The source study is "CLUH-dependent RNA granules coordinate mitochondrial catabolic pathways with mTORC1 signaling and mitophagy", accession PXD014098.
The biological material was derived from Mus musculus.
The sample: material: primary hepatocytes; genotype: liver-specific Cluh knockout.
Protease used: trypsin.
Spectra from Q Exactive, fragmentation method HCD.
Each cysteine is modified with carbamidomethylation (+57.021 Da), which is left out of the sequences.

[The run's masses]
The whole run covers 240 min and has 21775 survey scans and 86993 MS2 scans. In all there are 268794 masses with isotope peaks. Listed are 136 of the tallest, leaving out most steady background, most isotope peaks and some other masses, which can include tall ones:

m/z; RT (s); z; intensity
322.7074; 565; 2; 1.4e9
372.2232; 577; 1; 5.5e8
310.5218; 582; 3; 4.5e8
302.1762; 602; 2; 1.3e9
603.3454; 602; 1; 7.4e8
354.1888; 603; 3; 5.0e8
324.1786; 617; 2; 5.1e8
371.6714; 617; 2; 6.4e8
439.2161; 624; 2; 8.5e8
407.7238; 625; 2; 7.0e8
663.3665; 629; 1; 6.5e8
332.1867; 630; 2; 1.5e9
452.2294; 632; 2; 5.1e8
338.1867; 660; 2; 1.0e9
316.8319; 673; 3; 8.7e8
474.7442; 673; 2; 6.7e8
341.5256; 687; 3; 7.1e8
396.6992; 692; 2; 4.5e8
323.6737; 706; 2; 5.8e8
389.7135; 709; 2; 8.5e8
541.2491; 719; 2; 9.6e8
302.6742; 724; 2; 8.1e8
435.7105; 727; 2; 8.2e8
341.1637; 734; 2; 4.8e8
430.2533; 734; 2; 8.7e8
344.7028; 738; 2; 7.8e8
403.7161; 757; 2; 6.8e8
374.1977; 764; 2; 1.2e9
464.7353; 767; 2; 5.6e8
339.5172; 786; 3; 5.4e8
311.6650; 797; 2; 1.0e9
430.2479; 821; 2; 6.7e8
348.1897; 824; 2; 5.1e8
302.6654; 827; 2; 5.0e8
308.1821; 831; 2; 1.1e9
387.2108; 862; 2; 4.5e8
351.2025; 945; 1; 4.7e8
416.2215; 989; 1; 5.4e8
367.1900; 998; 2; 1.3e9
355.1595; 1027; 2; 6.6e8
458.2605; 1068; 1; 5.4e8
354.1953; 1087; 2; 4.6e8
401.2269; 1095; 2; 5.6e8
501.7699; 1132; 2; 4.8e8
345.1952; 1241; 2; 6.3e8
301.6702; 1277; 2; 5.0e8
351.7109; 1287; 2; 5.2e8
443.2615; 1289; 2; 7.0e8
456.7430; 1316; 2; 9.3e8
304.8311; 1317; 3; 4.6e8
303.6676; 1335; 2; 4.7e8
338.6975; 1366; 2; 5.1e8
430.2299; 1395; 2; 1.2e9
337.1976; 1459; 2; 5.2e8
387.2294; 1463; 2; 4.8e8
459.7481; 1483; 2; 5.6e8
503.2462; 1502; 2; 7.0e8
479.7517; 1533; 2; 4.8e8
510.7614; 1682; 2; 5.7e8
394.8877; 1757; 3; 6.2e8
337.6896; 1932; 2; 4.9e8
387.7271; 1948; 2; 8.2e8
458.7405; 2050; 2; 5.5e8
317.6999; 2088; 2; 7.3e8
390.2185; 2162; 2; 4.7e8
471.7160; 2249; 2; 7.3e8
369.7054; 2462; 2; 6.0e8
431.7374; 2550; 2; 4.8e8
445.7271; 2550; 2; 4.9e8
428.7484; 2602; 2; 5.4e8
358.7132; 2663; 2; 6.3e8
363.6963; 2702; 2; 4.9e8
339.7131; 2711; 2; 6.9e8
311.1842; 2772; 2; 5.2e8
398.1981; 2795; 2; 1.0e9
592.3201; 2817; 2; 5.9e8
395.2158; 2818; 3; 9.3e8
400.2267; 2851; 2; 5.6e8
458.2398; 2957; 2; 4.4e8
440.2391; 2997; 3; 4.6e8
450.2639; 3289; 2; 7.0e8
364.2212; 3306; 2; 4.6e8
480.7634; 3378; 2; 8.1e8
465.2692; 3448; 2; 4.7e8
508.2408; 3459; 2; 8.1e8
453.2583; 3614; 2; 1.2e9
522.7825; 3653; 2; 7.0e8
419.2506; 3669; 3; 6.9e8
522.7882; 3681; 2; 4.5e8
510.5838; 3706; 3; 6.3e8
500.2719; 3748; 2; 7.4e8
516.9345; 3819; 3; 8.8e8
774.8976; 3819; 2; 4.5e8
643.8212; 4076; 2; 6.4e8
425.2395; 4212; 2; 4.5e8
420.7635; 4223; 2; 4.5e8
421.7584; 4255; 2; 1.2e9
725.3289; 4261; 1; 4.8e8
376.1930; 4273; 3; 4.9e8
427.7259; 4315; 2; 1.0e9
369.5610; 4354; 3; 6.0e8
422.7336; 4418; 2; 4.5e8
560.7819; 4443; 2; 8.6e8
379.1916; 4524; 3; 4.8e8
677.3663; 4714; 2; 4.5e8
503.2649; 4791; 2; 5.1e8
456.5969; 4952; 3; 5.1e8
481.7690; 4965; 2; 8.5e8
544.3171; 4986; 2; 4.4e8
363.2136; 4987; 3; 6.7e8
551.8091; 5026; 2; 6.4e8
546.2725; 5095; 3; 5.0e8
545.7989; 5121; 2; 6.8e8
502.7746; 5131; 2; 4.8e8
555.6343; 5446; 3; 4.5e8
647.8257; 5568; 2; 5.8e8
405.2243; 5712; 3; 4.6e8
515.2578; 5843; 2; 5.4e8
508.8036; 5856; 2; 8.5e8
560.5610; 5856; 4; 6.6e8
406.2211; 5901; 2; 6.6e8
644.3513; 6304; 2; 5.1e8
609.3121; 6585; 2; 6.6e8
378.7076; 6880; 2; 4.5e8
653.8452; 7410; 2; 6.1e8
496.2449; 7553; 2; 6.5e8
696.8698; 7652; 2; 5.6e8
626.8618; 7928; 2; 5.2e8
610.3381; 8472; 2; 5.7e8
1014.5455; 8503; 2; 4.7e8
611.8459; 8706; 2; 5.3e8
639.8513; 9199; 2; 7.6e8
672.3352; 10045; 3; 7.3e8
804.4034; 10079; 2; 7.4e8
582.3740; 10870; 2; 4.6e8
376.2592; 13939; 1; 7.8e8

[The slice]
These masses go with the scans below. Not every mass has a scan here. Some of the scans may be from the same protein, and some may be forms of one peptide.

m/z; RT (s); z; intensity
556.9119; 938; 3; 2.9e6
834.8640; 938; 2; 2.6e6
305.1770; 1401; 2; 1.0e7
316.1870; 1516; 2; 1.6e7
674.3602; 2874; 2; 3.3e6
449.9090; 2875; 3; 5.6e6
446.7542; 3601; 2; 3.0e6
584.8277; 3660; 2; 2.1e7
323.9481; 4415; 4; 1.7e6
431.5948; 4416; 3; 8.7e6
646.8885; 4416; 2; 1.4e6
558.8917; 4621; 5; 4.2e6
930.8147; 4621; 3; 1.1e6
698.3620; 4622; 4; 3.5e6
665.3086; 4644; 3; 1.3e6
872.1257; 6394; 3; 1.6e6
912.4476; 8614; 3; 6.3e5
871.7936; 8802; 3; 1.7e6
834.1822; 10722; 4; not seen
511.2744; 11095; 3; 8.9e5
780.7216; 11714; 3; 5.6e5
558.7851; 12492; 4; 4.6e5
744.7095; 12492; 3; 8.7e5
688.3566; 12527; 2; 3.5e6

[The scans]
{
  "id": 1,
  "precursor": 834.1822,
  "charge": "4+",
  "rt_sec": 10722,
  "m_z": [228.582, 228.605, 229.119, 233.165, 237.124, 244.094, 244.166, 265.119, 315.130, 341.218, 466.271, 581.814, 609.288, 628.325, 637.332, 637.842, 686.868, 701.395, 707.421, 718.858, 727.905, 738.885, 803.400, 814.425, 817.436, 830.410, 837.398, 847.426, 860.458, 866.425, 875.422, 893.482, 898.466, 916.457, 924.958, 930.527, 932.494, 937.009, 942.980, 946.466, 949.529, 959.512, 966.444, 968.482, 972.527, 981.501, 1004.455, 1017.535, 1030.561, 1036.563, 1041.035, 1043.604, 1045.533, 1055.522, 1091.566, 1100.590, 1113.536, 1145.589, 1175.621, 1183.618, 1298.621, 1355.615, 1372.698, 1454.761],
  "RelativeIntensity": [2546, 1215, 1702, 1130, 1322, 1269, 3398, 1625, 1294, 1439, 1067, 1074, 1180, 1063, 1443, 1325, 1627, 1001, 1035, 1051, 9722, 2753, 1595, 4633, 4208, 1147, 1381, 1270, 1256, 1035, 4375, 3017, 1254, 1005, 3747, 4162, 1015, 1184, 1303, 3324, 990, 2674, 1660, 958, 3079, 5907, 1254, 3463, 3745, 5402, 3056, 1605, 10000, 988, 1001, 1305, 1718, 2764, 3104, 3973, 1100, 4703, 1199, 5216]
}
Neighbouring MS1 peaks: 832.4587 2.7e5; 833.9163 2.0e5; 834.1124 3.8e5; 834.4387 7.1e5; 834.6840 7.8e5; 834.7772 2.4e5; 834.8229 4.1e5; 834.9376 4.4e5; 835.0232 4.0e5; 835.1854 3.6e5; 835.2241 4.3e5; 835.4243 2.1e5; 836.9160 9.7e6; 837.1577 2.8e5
Ions assigned:
mz,ion
244.166,y2 +PK
707.421,y7
949.529,y9 +NQ
1036.563,y10 +S
1183.618,y11 +F
803.400,y14^2 +YCV
875.422,y16^2 +GS
924.958,y17^2 +V
981.501,y18^2 +L
229.119,b2 +VE
860.458,b7
959.512,b8 +V
1030.561,b9 +A
1145.589,b10 +D
637.332,b11^2 +Q
1372.698,b12 +V
686.868,b12^2
932.494,y9-17
866.425,y16-18^2
916.457,y17-17^2
628.325,b11-18^2
315.130,internal ADQ
341.218,internal QVL
Candidate: VEVFRQTVADQVLVGSYCVFSNQGGLVHPK
Match confidence: 99%
From: Eukaryotic translation initiation factor 6 (Eif6, O55135)

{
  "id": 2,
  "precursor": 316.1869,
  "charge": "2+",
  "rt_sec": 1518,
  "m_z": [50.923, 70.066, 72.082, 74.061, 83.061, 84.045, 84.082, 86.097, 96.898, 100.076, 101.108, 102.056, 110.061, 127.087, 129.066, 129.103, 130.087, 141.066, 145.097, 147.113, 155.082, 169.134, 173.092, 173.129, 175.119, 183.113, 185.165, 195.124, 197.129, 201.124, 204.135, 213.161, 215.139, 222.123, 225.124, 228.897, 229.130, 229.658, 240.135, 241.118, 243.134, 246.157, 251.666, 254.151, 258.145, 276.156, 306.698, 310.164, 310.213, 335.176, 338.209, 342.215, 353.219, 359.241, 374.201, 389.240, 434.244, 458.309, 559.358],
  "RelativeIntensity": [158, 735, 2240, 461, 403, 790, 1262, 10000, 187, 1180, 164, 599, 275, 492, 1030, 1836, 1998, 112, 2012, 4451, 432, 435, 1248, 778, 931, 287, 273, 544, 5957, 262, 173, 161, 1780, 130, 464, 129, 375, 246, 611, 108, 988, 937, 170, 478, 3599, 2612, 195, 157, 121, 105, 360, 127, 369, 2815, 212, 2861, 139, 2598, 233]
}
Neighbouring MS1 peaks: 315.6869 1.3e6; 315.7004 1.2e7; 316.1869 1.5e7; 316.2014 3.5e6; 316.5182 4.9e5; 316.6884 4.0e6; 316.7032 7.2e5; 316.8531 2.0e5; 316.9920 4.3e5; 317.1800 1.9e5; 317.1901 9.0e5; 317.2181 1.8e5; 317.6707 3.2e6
Ions assigned: none
Candidate: unidentified

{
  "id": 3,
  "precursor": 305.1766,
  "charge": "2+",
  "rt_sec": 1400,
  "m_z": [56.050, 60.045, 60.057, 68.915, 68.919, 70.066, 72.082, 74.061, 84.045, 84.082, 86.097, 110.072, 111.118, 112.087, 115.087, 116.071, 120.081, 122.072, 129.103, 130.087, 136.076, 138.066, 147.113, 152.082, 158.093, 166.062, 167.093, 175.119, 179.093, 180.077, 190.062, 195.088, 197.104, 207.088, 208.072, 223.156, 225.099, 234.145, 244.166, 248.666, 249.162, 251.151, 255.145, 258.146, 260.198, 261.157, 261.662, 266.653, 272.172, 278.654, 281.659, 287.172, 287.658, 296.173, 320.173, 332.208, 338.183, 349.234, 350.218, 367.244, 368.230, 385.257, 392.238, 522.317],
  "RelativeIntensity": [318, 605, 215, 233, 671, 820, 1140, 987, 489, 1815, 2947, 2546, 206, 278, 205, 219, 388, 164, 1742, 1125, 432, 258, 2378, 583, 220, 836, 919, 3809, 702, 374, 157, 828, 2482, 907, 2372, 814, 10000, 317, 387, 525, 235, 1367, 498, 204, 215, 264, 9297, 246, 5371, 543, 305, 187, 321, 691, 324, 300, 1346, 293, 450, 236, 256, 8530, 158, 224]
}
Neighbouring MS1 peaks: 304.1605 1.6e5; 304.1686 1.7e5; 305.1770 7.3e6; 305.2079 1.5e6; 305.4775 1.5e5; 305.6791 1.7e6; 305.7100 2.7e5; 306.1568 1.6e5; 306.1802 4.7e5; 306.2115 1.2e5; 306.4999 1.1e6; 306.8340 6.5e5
Ions assigned: none
Candidate: no confident match

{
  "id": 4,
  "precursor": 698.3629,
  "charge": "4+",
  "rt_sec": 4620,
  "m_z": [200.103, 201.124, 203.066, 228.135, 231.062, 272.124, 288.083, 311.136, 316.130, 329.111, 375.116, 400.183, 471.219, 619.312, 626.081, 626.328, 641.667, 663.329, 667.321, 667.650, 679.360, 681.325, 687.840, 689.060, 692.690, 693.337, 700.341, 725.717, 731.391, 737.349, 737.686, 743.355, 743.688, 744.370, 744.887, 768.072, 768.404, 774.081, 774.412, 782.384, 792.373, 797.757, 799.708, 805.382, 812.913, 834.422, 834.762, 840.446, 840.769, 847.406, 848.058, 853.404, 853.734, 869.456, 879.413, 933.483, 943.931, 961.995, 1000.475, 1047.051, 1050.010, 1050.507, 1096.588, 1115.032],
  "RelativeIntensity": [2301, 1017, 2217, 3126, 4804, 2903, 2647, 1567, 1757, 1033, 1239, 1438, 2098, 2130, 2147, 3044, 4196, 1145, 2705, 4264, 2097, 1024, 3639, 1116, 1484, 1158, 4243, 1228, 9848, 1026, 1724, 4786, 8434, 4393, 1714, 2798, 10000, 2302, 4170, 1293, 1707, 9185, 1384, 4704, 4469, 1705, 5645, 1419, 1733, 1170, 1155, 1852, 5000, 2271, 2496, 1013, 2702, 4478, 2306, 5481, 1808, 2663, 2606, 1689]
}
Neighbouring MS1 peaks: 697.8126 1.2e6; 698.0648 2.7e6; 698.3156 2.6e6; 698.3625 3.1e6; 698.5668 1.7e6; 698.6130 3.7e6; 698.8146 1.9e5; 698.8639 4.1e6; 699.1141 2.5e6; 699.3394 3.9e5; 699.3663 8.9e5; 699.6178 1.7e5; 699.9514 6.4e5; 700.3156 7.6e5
Ions assigned:
mz,ion
619.312,y11^2
687.840,y12^2 +H
812.913,y14^2 +HL
869.456,y15^2 +L
933.483,y16^2 +Q
961.995,y17^2 +G
641.667,y17^3
679.360,y18^3 +L
1047.051,y19^2 +G
1096.588,y20^2 +V
731.391,y20^3
774.081,y21^3 +Q
797.757,y22^3 +A
840.446,y23^3 +Q
272.124,b3 +GDV
400.183,b4 +Q
471.219,b5 +A
681.325,b7-17
737.349,b8-18
768.404,b15-18^2
200.103,internal QA
228.135,internal VQ
774.412,y21^3 isotope
Candidate: GDVQAQVGLGQLHLHGGRGVEQNHQR
Match confidence: 99%
From: Protein sel-1 homolog 1 (Sel1l, Q9Z2G6)

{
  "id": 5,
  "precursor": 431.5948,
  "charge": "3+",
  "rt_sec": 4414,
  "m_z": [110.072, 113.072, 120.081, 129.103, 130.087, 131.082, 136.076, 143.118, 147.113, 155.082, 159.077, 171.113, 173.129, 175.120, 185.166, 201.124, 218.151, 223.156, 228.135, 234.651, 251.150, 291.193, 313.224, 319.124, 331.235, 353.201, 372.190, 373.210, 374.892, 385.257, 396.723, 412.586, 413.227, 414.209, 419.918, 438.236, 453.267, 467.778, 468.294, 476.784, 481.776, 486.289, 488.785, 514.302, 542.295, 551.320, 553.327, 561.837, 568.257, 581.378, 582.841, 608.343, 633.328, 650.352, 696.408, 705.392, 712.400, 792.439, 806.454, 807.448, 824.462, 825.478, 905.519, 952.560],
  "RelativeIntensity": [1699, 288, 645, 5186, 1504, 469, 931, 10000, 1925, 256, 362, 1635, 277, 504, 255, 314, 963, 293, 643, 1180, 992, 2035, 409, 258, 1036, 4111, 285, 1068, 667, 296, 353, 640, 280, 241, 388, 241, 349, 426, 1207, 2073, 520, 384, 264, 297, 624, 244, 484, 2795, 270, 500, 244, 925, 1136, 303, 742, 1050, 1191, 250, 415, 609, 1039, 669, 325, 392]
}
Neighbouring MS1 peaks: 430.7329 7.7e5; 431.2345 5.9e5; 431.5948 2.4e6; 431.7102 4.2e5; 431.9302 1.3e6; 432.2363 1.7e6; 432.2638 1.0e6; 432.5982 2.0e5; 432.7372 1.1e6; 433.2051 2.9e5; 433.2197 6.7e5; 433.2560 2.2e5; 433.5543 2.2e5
Ions assigned:
mz,ion
147.113,y1 +K
218.151,y2 +A
331.235,y3 +L
468.294,y4 +H
234.651,y4^2
581.378,y5 +I
291.193,y5^2
696.408,y6 +D
824.462,y7 +Q
952.560,y8 +K
476.784,y8^2
561.837,y10^2 +GI
374.892,y10^3
412.586,y11^3 +L
171.113,b2 +GL
228.135,b3 +G
712.400,b7
825.478,b8 +I
481.776,b9^2 +H
129.103,y1-18
130.087,y1-17
201.124,y2-17
313.224,y3-18
806.454,y7-18
467.778,y8-18^2
553.327,y10-17^2
143.118,a2
223.156,internal IH-28
251.150,internal IH
372.190,internal KQD
110.072,imm H
Candidate: GLGIKQDIHLAK
Match confidence: 99%
From: Protein sel-1 homolog 1 (Sel1l, Q9Z2G6)

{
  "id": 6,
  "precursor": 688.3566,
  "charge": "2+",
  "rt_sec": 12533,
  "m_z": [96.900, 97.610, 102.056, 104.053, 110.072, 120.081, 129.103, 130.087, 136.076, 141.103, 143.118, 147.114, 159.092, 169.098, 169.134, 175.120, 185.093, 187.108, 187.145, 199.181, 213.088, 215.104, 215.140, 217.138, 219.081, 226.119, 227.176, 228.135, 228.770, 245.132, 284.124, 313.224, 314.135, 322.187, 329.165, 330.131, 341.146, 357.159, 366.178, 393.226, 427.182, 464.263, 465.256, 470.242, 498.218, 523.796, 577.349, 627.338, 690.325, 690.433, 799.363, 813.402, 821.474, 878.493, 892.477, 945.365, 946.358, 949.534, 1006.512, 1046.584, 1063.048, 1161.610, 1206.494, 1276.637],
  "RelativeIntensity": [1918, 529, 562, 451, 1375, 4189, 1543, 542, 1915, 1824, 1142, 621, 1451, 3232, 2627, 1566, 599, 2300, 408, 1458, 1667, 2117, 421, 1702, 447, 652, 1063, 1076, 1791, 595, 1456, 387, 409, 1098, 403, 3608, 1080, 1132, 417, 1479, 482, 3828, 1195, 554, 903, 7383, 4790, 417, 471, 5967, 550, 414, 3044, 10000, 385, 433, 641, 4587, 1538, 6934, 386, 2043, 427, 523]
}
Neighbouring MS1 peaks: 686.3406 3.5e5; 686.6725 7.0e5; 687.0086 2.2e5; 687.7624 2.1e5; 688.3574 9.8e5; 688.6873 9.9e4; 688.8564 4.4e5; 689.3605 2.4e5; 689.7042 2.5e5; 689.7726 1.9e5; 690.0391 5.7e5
Ions assigned:
mz,ion
175.120,y1 +R
322.187,y2 +F
393.226,y3 +A
464.263,y4 +A
577.349,y5 +L
690.433,y6 +L
821.474,y7 +M
878.493,y8 +G
949.534,y9 +A
1046.584,y10 +P
523.796,y10^2
1161.610,y11 +D
1276.637,y12 +D
215.104,b2 +VD
330.131,b3 +D
427.182,b4 +P
498.218,b5 +A
799.363,b8 +GML
187.108,a2
141.103,internal PA-28
169.098,internal PA
185.093,internal DP-28
199.181,internal LL-28
213.088,internal DP
217.138,internal ML-28
226.119,internal PAG
227.176,internal LL
245.132,internal ML
284.124,internal DPA
341.146,internal DPAG
357.159,internal PAGM
470.242,internal PAGML
104.053,imm M
120.081,imm F
Candidate: VDDPAGMLLAAFR
Match confidence: 99%
From: Tapasin (Tapbp, Q9R233)

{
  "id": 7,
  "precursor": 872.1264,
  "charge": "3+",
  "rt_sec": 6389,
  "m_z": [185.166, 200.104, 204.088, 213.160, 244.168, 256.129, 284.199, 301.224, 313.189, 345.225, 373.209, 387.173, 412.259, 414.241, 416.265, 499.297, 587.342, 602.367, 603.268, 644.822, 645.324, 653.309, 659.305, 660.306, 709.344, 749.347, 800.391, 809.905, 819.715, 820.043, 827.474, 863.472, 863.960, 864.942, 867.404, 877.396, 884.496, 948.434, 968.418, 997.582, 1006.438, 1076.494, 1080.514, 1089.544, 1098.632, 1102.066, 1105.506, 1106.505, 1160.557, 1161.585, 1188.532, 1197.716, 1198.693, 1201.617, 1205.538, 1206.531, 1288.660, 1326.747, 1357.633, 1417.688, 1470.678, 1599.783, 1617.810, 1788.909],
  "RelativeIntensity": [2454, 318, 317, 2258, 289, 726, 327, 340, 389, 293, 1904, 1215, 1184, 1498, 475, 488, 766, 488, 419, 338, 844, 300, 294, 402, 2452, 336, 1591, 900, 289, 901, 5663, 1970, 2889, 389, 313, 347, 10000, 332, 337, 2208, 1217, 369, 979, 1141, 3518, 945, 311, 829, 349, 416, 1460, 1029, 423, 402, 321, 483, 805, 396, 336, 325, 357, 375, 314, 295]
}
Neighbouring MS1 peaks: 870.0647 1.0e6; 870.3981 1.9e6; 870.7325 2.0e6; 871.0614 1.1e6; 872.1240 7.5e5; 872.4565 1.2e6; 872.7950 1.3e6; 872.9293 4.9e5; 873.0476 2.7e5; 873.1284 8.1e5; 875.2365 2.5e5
Ions assigned:
mz,ion
345.225,y3 +VAR
416.265,y4 +A
602.367,y6 +SV
827.474,y8 +PQ
414.241,y8^2
884.496,y9 +G
997.582,y10 +I
499.297,y10^2
1098.632,y11 +T
1197.716,y12 +V
1326.747,y13 +E
863.472,y17^2
1102.066,y21^2
1201.617,y23^2 +AQ
213.160,b2 +VI
284.199,b3 +A
412.259,b4 +Q
1089.544,b10
1160.557,b11 +A
1288.660,b12 +Q
644.822,b12^2
1417.688,b13 +E
709.344,b13^2
1617.810,b15 +VT
1599.783,b15-18
800.391,b15-18^2
185.166,a2
200.104,internal AQ
313.189,internal IAQ
Candidate: VIAQPENHAEAQEVTIGPQSVAVAR
Match confidence: 99%
From: Nectin-2 (Nectin2, P32507)

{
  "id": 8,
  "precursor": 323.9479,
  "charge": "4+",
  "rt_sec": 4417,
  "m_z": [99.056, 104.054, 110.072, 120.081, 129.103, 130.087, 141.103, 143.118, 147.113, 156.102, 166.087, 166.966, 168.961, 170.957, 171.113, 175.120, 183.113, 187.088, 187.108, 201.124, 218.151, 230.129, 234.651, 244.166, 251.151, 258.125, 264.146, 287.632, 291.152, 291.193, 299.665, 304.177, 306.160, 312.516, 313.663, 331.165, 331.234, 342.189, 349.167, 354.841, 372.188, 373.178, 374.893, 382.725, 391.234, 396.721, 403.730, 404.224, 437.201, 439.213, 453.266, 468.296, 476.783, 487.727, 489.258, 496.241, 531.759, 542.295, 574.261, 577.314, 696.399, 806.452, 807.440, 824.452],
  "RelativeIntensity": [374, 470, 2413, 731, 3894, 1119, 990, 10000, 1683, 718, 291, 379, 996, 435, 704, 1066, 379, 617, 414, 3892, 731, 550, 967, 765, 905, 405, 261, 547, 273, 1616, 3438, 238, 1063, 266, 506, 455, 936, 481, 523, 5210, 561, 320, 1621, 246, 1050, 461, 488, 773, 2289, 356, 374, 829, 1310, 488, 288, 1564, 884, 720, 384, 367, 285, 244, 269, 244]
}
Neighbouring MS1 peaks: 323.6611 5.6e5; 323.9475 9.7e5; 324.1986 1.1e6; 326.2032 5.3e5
Same neutral mass as scan 5, at another charge and at about the same time. The peaks in common include scan 5's y2, y3, y4, y4^2, y5^2, y6, y8^2 and y10^3.
Ions assigned:
mz,ion
147.113,y1 +K
218.151,y2 +A
331.234,y3 +L
468.296,y4 +H
234.651,y4^2
291.193,y5^2 +I
696.399,y6 +D
476.783,y8^2 +KQ
374.893,y10^3 +GI
171.113,b2 +GL
129.103,y1-18
130.087,y1-17
201.124,y2-17
806.452,y7-18
807.440,y7-17
403.730,y7-18^2
404.224,y7-17^2
143.118,a2
251.151,internal IH
372.188,internal KQD
110.072,imm H
Candidate: GLGIKQDIHLAK
Match confidence: 99%
From: Protein sel-1 homolog 1 (Sel1l, Q9Z2G6)

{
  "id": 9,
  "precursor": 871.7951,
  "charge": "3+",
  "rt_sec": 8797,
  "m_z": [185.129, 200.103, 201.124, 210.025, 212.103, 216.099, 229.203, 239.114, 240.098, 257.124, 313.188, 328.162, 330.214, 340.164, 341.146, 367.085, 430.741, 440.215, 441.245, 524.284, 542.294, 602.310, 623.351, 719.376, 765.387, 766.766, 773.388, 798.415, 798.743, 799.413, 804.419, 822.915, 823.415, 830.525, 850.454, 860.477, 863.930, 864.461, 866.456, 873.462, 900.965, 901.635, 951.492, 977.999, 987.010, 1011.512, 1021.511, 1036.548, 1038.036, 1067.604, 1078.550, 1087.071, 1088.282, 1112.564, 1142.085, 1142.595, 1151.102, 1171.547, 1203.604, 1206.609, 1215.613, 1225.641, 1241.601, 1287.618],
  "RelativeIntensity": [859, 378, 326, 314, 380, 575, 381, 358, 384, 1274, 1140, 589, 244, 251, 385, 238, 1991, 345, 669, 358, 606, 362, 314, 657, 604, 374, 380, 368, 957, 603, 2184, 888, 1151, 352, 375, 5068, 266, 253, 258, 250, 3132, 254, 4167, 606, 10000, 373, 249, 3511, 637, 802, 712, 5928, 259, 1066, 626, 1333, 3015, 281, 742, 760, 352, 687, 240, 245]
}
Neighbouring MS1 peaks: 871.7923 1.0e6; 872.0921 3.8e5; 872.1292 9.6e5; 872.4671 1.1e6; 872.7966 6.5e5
Ions assigned:
mz,ion
860.477,y7
430.741,y7^2
1203.604,y10 +EVD
602.310,y10^2
773.388,y13^2 +NID
822.915,y14^2 +V
900.965,y16^2 +GV
951.492,y17^2 +T
987.010,y18^2 +A
1036.548,y19^2 +V
1087.071,y20^2 +T
1151.102,y21^2 +Q
185.129,b2 +LA
313.188,b3 +Q
441.245,b4 +Q
542.294,b5 +T
977.999,y18-18^2
1078.550,y20-17^2
1142.085,y21-18^2
1142.595,y21-17^2
1206.609,y22-17^2
524.284,b5-18
623.351,b6-18
200.103,internal AQ
201.124,internal TV
257.124,internal QQ
328.162,internal AQQ
823.415,y14^2 isotope
Candidate: LAQQTVATGVVNIDEVDPEGRFVR
Match confidence: 90%
From: Lamin-B2 (Lmnb2, P21619)

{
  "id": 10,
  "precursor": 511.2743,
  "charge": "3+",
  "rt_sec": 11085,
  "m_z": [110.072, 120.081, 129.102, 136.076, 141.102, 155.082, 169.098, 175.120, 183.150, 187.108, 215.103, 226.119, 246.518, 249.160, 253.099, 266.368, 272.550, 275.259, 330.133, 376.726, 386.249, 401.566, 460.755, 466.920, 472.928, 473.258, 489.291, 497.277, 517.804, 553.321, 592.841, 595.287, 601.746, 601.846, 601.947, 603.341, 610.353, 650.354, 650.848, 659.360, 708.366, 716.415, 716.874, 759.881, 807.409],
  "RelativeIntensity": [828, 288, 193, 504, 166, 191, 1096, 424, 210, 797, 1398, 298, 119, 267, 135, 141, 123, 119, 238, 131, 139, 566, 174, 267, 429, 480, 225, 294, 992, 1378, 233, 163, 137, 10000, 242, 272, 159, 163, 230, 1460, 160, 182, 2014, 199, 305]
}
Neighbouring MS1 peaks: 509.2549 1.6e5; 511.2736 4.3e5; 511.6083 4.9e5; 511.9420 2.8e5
Relative to scan 6, the neutral mass is about 156.10 Da heavier. Shared peaks include scan 6's b2, b3 and y1. Moved by the same mass, divided by the ion's charge: that scan's y10^2 to 601.846 (y11^2 here).
Ions assigned:
mz,ion
175.120,y1 +R
489.291,y8^2
517.804,y9^2 +G
553.321,y10^2 +A
601.846,y11^2 +P
401.566,y11^3
659.360,y12^2 +D
716.874,y13^2 +D
215.103,b2 +VD
330.133,b3 +D
603.341,y5-17
650.354,y12-18^2
650.848,y12-17^2
708.366,y13-17^2
187.108,a2
141.102,internal PA-28
169.098,internal PA
226.119,internal PAG
120.081,imm F
Candidate: VDDPAGMLLAAFRR
Match confidence: 99%
From: Tapasin (Tapbp, Q9R233)

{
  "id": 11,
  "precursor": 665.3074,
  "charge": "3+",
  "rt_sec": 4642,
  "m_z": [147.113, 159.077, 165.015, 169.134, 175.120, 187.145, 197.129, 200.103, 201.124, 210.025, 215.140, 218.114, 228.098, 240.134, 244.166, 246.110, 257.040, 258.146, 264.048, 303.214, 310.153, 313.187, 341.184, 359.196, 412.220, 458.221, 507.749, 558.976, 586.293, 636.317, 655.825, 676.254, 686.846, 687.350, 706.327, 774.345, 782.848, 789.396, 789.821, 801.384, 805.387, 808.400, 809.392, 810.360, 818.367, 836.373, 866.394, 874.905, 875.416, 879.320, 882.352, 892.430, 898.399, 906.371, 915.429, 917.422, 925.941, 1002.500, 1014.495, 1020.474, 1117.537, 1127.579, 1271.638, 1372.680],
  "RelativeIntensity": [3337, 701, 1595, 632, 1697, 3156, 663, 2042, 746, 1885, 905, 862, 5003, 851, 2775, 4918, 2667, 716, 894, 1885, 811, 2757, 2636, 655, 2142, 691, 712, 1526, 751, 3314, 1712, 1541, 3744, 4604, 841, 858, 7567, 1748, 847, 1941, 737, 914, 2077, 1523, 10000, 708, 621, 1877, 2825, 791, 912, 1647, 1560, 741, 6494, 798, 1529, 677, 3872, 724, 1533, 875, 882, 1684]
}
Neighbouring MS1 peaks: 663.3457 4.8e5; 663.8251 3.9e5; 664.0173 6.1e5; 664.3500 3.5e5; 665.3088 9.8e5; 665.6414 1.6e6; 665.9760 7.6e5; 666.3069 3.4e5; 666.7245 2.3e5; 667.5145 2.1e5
Ions assigned: none
Candidate: unknown

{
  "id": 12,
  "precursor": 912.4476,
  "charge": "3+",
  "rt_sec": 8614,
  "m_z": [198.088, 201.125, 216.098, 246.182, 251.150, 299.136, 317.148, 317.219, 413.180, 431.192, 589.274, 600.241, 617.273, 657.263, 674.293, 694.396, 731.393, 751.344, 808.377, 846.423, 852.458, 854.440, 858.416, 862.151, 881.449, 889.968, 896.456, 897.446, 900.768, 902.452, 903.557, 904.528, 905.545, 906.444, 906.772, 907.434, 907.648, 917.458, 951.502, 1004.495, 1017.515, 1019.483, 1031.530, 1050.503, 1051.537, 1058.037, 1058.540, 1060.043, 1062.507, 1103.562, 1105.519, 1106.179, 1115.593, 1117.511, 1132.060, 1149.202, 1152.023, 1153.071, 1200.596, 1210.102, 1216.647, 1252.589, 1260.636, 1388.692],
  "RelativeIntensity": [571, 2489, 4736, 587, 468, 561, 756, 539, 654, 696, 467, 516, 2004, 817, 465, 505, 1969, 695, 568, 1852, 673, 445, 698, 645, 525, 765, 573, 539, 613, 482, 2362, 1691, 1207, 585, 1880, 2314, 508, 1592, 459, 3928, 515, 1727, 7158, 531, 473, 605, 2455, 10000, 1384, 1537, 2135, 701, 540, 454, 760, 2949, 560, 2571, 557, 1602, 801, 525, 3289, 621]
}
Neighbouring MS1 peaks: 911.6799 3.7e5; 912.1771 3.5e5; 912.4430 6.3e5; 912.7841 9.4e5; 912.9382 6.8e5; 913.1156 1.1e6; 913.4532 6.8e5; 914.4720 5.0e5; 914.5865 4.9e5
Ions assigned:
mz,ion
246.182,y2 +VK
317.219,y3 +A
731.393,y7
846.423,y8 +D
917.458,y9 +A
1004.495,y10 +S
1103.562,y11 +V
1216.647,y12 +L
889.968,y17^2
1031.530,y20^2 +PGE
1060.043,y21^2 +G
1153.071,y22^2 +W
1210.102,y23^2 +N
1260.636,y24^2 +T
216.098,b2 +SQ
317.148,b3 +T
431.192,b4 +N
617.273,b5 +W
674.293,b6 +G
881.449,y17-17^2
1051.537,y21-17^2
198.088,b2-18
299.136,b3-18
413.180,b4-18
600.241,b5-17
657.263,b6-17
751.344,b14-18^2
808.377,b15-17^2
1152.023,b22-17^2
589.274,a5
906.444,prec-18^3
906.772,prec-17^3
Candidate: SQTNWGPGESFRTALVSADGEEVAVK
Match confidence: 99%
From: Lamin-B2 (Lmnb2, P21619)

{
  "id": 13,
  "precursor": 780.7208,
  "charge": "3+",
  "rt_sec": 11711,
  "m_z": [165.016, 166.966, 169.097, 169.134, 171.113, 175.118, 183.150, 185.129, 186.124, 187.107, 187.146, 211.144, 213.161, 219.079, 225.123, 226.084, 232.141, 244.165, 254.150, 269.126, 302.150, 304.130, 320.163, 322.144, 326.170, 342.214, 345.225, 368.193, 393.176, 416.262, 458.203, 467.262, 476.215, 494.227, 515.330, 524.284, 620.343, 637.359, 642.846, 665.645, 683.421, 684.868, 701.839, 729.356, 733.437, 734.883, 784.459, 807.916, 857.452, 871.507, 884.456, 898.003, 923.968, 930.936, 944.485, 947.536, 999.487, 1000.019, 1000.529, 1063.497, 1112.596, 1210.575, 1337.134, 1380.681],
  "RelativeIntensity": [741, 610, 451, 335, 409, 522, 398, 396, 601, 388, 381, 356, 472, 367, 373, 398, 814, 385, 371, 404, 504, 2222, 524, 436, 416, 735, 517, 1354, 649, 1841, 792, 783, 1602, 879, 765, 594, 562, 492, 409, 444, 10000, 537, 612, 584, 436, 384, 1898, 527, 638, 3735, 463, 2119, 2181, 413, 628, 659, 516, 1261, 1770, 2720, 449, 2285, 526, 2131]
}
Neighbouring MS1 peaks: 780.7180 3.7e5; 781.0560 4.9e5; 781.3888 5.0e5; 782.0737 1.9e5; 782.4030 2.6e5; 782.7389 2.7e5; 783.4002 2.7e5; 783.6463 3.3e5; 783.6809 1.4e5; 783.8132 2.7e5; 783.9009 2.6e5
Ions assigned: none
Candidate: unknown

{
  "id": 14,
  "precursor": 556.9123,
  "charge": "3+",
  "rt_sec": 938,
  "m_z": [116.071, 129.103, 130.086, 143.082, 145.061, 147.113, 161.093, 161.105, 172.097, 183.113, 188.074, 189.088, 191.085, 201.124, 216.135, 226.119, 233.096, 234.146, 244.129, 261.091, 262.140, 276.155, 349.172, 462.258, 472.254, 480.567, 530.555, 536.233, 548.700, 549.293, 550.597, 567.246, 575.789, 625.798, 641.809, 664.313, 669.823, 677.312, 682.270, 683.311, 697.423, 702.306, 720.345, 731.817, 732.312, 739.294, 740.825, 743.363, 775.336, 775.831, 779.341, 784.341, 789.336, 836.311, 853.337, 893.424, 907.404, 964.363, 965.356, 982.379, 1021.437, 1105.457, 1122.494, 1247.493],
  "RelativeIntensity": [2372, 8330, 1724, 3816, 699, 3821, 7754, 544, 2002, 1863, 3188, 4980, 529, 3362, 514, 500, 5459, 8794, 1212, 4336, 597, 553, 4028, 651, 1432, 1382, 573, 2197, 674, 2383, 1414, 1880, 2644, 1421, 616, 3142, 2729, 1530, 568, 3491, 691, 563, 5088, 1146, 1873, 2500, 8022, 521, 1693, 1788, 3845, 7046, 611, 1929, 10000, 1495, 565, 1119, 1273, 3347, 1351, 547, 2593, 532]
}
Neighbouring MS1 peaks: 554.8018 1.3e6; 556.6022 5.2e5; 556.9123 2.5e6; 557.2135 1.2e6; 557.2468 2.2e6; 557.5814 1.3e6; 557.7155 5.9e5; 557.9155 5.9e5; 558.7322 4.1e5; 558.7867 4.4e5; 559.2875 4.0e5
Ions assigned:
mz,ion
147.113,y1 +K
234.146,y2 +S
349.172,y3 +D
462.258,y4 +L
549.293,y5 +S
664.313,y6 +D
779.341,y7 +D
907.404,y8 +Q
1021.437,y9 +N
1122.494,y10 +T
625.798,y11^2 +K
683.311,y12^2 +D
740.825,y13^2 +D
784.341,y14^2 +S
189.088,b2 +TS
129.103,y1-18
130.086,y1-17
216.135,y2-18
1105.457,y10-17
731.817,y13-18^2
732.312,y13-17^2
775.336,y14-18^2
775.831,y14-17^2
161.093,a2
183.113,internal SL-18
201.124,internal SL
244.129,internal DK
472.254,internal KTNQ
Candidate: TSDDKTNQDDSLDSK
Match confidence: 99%
From: Protein sel-1 homolog 1 (Sel1l, Q9Z2G6)

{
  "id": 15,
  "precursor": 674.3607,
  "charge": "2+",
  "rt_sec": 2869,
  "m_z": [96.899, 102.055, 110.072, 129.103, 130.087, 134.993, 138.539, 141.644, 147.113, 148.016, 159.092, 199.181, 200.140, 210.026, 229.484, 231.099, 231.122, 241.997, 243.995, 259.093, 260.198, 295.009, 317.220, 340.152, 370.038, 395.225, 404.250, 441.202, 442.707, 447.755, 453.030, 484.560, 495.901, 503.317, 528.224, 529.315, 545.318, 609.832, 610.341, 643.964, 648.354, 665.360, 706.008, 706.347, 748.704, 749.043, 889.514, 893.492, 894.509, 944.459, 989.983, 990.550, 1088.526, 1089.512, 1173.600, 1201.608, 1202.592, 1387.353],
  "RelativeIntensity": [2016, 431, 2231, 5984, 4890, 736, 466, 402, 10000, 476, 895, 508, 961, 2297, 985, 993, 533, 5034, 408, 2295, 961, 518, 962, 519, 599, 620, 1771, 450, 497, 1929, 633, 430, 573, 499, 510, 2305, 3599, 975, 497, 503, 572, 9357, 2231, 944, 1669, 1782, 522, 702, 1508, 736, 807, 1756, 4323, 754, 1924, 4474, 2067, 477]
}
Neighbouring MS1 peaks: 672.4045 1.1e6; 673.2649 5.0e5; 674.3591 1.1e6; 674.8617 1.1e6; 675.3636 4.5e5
Ions assigned:
mz,ion
147.113,y1 +K
260.198,y2 +I
317.220,y3 +G
404.250,y4 +S
503.317,y5 +V
889.514,y8 +TRE
545.318,y10^2 +VT
259.093,b2 +EE
1088.526,b10
1201.608,b11 +I
129.103,y1-18
130.087,y1-17
340.152,b3-18
441.202,b4-18
102.055,a1
231.099,a2
665.360,prec-18^2
Candidate: EEVTTREVSGIK
Match confidence: 99%
From: Lamin-B2 (Lmnb2, P21619)

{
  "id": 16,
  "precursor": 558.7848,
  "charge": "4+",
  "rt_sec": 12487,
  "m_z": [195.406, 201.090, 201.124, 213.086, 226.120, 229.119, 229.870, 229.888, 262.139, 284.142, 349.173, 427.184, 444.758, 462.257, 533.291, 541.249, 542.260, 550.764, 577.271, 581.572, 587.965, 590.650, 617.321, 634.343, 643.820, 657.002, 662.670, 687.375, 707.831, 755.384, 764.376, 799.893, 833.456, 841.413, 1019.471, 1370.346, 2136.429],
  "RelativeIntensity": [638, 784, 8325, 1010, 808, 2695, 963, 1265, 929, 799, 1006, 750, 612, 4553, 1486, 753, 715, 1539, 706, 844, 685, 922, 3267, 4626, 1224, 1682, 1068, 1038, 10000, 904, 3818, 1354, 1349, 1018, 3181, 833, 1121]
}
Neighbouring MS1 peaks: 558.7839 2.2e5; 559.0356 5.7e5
Ions assigned:
mz,ion
262.139,y2 +DK
349.173,y3 +S
462.257,y4 +L
533.291,y5 +A
634.343,y6 +T
229.119,b2 +DL
707.831,b12^2
764.376,b13^2 +L
799.893,b14^2 +A
617.321,y6-17
687.375,y7-18
427.184,b4-18
755.384,b13-18^2
841.413,b15-18^2
201.124,a2
Candidate: DLESLFHRSEAELATALSDK
Match confidence: 90%
From: Lamin-B2 (Lmnb2, P21619)

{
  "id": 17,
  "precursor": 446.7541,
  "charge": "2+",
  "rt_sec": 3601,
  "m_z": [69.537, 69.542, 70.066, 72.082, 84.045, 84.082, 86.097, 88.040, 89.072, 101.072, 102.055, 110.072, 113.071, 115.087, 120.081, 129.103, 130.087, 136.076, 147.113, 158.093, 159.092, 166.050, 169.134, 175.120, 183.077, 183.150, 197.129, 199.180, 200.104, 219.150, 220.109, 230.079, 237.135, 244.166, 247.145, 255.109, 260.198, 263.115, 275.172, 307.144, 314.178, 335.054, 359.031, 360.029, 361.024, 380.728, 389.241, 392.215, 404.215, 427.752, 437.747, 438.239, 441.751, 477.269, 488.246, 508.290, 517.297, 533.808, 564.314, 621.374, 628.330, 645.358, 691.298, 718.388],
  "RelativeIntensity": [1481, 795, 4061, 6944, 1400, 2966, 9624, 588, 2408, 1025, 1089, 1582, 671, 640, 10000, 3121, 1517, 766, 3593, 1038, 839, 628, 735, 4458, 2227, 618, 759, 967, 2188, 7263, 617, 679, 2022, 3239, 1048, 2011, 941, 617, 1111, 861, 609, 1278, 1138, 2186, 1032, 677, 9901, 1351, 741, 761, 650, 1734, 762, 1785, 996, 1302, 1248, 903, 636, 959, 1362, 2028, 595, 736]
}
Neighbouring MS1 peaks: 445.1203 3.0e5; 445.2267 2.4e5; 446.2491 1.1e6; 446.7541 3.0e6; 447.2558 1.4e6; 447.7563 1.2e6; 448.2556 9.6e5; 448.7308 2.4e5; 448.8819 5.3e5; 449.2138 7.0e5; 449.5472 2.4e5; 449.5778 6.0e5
Ions assigned:
mz,ion
175.120,y1 +R
508.290,y4 +SFV
621.374,y5 +L
389.241,y6^2 +R
718.388,b6
158.093,y1-17
380.728,y6-17^2
255.109,b2-17
88.040,a1
437.747,prec-18^2
438.239,prec-17^2
219.150,internal FV-28
247.145,internal FV
72.082,imm V
86.097,imm L/I
120.081,imm F
Candidate: DRLSFVR
Match confidence: 90%
From: Nectin-2 (Nectin2, P32507)

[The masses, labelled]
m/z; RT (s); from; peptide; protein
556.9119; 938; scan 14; TSDDKTNQDDSLDSK; Sel1l
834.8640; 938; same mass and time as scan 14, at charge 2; TSDDKTNQDDSLDSK; Sel1l
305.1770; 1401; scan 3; not assigned; -
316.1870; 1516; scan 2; not assigned; -
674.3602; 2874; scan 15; EEVTTREVSGIK; Lmnb2
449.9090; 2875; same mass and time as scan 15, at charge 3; EEVTTREVSGIK; Lmnb2
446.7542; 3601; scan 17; DRLSFVR; Nectin2
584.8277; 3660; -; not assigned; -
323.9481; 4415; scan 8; GLGIKQDIHLAK; Sel1l
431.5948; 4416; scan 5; GLGIKQDIHLAK; Sel1l
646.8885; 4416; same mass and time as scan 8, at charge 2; GLGIKQDIHLAK; Sel1l
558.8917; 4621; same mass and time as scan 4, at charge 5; GDVQAQVGLGQLHLHGGRGVEQNHQR; Sel1l
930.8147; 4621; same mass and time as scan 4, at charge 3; GDVQAQVGLGQLHLHGGRGVEQNHQR; Sel1l
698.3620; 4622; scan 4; GDVQAQVGLGQLHLHGGRGVEQNHQR; Sel1l
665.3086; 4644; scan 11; not assigned; -
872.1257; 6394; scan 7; VIAQPENHAEAQEVTIGPQSVAVAR; Nectin2
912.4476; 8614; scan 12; SQTNWGPGESFRTALVSADGEEVAVK; Lmnb2
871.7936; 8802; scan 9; LAQQTVATGVVNIDEVDPEGRFVR; Lmnb2
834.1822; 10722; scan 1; VEVFRQTVADQVLVGSYCVFSNQGGLVHPK; Eif6
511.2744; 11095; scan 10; VDDPAGMLLAAFRR; Tapbp
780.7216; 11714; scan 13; not assigned; -
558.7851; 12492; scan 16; DLESLFHRSEAELATALSDK; Lmnb2
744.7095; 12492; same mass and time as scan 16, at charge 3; DLESLFHRSEAELATALSDK; Lmnb2
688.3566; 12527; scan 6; VDDPAGMLLAAFR; Tapbp

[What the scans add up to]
- Scans 4, 5, 8 and 14: 3 peptides of Protein sel-1 homolog 1 (Sel1l, Q9Z2G6). These scans cover residues 23-37, 367-392 and 673-684 of its 790 residues.
- Scans 6 and 10: 2 peptides of Tapasin (Tapbp, Q9R233). These scans cover residues 71-84 of its 465 residues.
- Scans 7 and 17: 2 peptides of Nectin-2 (Nectin2, P32507). These scans cover residues 96-102 and 149-173 of its 530 residues.
- Scans 9, 12, 15 and 16: 4 peptides of Lamin-B2 (Lmnb2, P21619). These scans cover residues 60-71, 129-148, 440-463 and 526-551 of its 596 residues.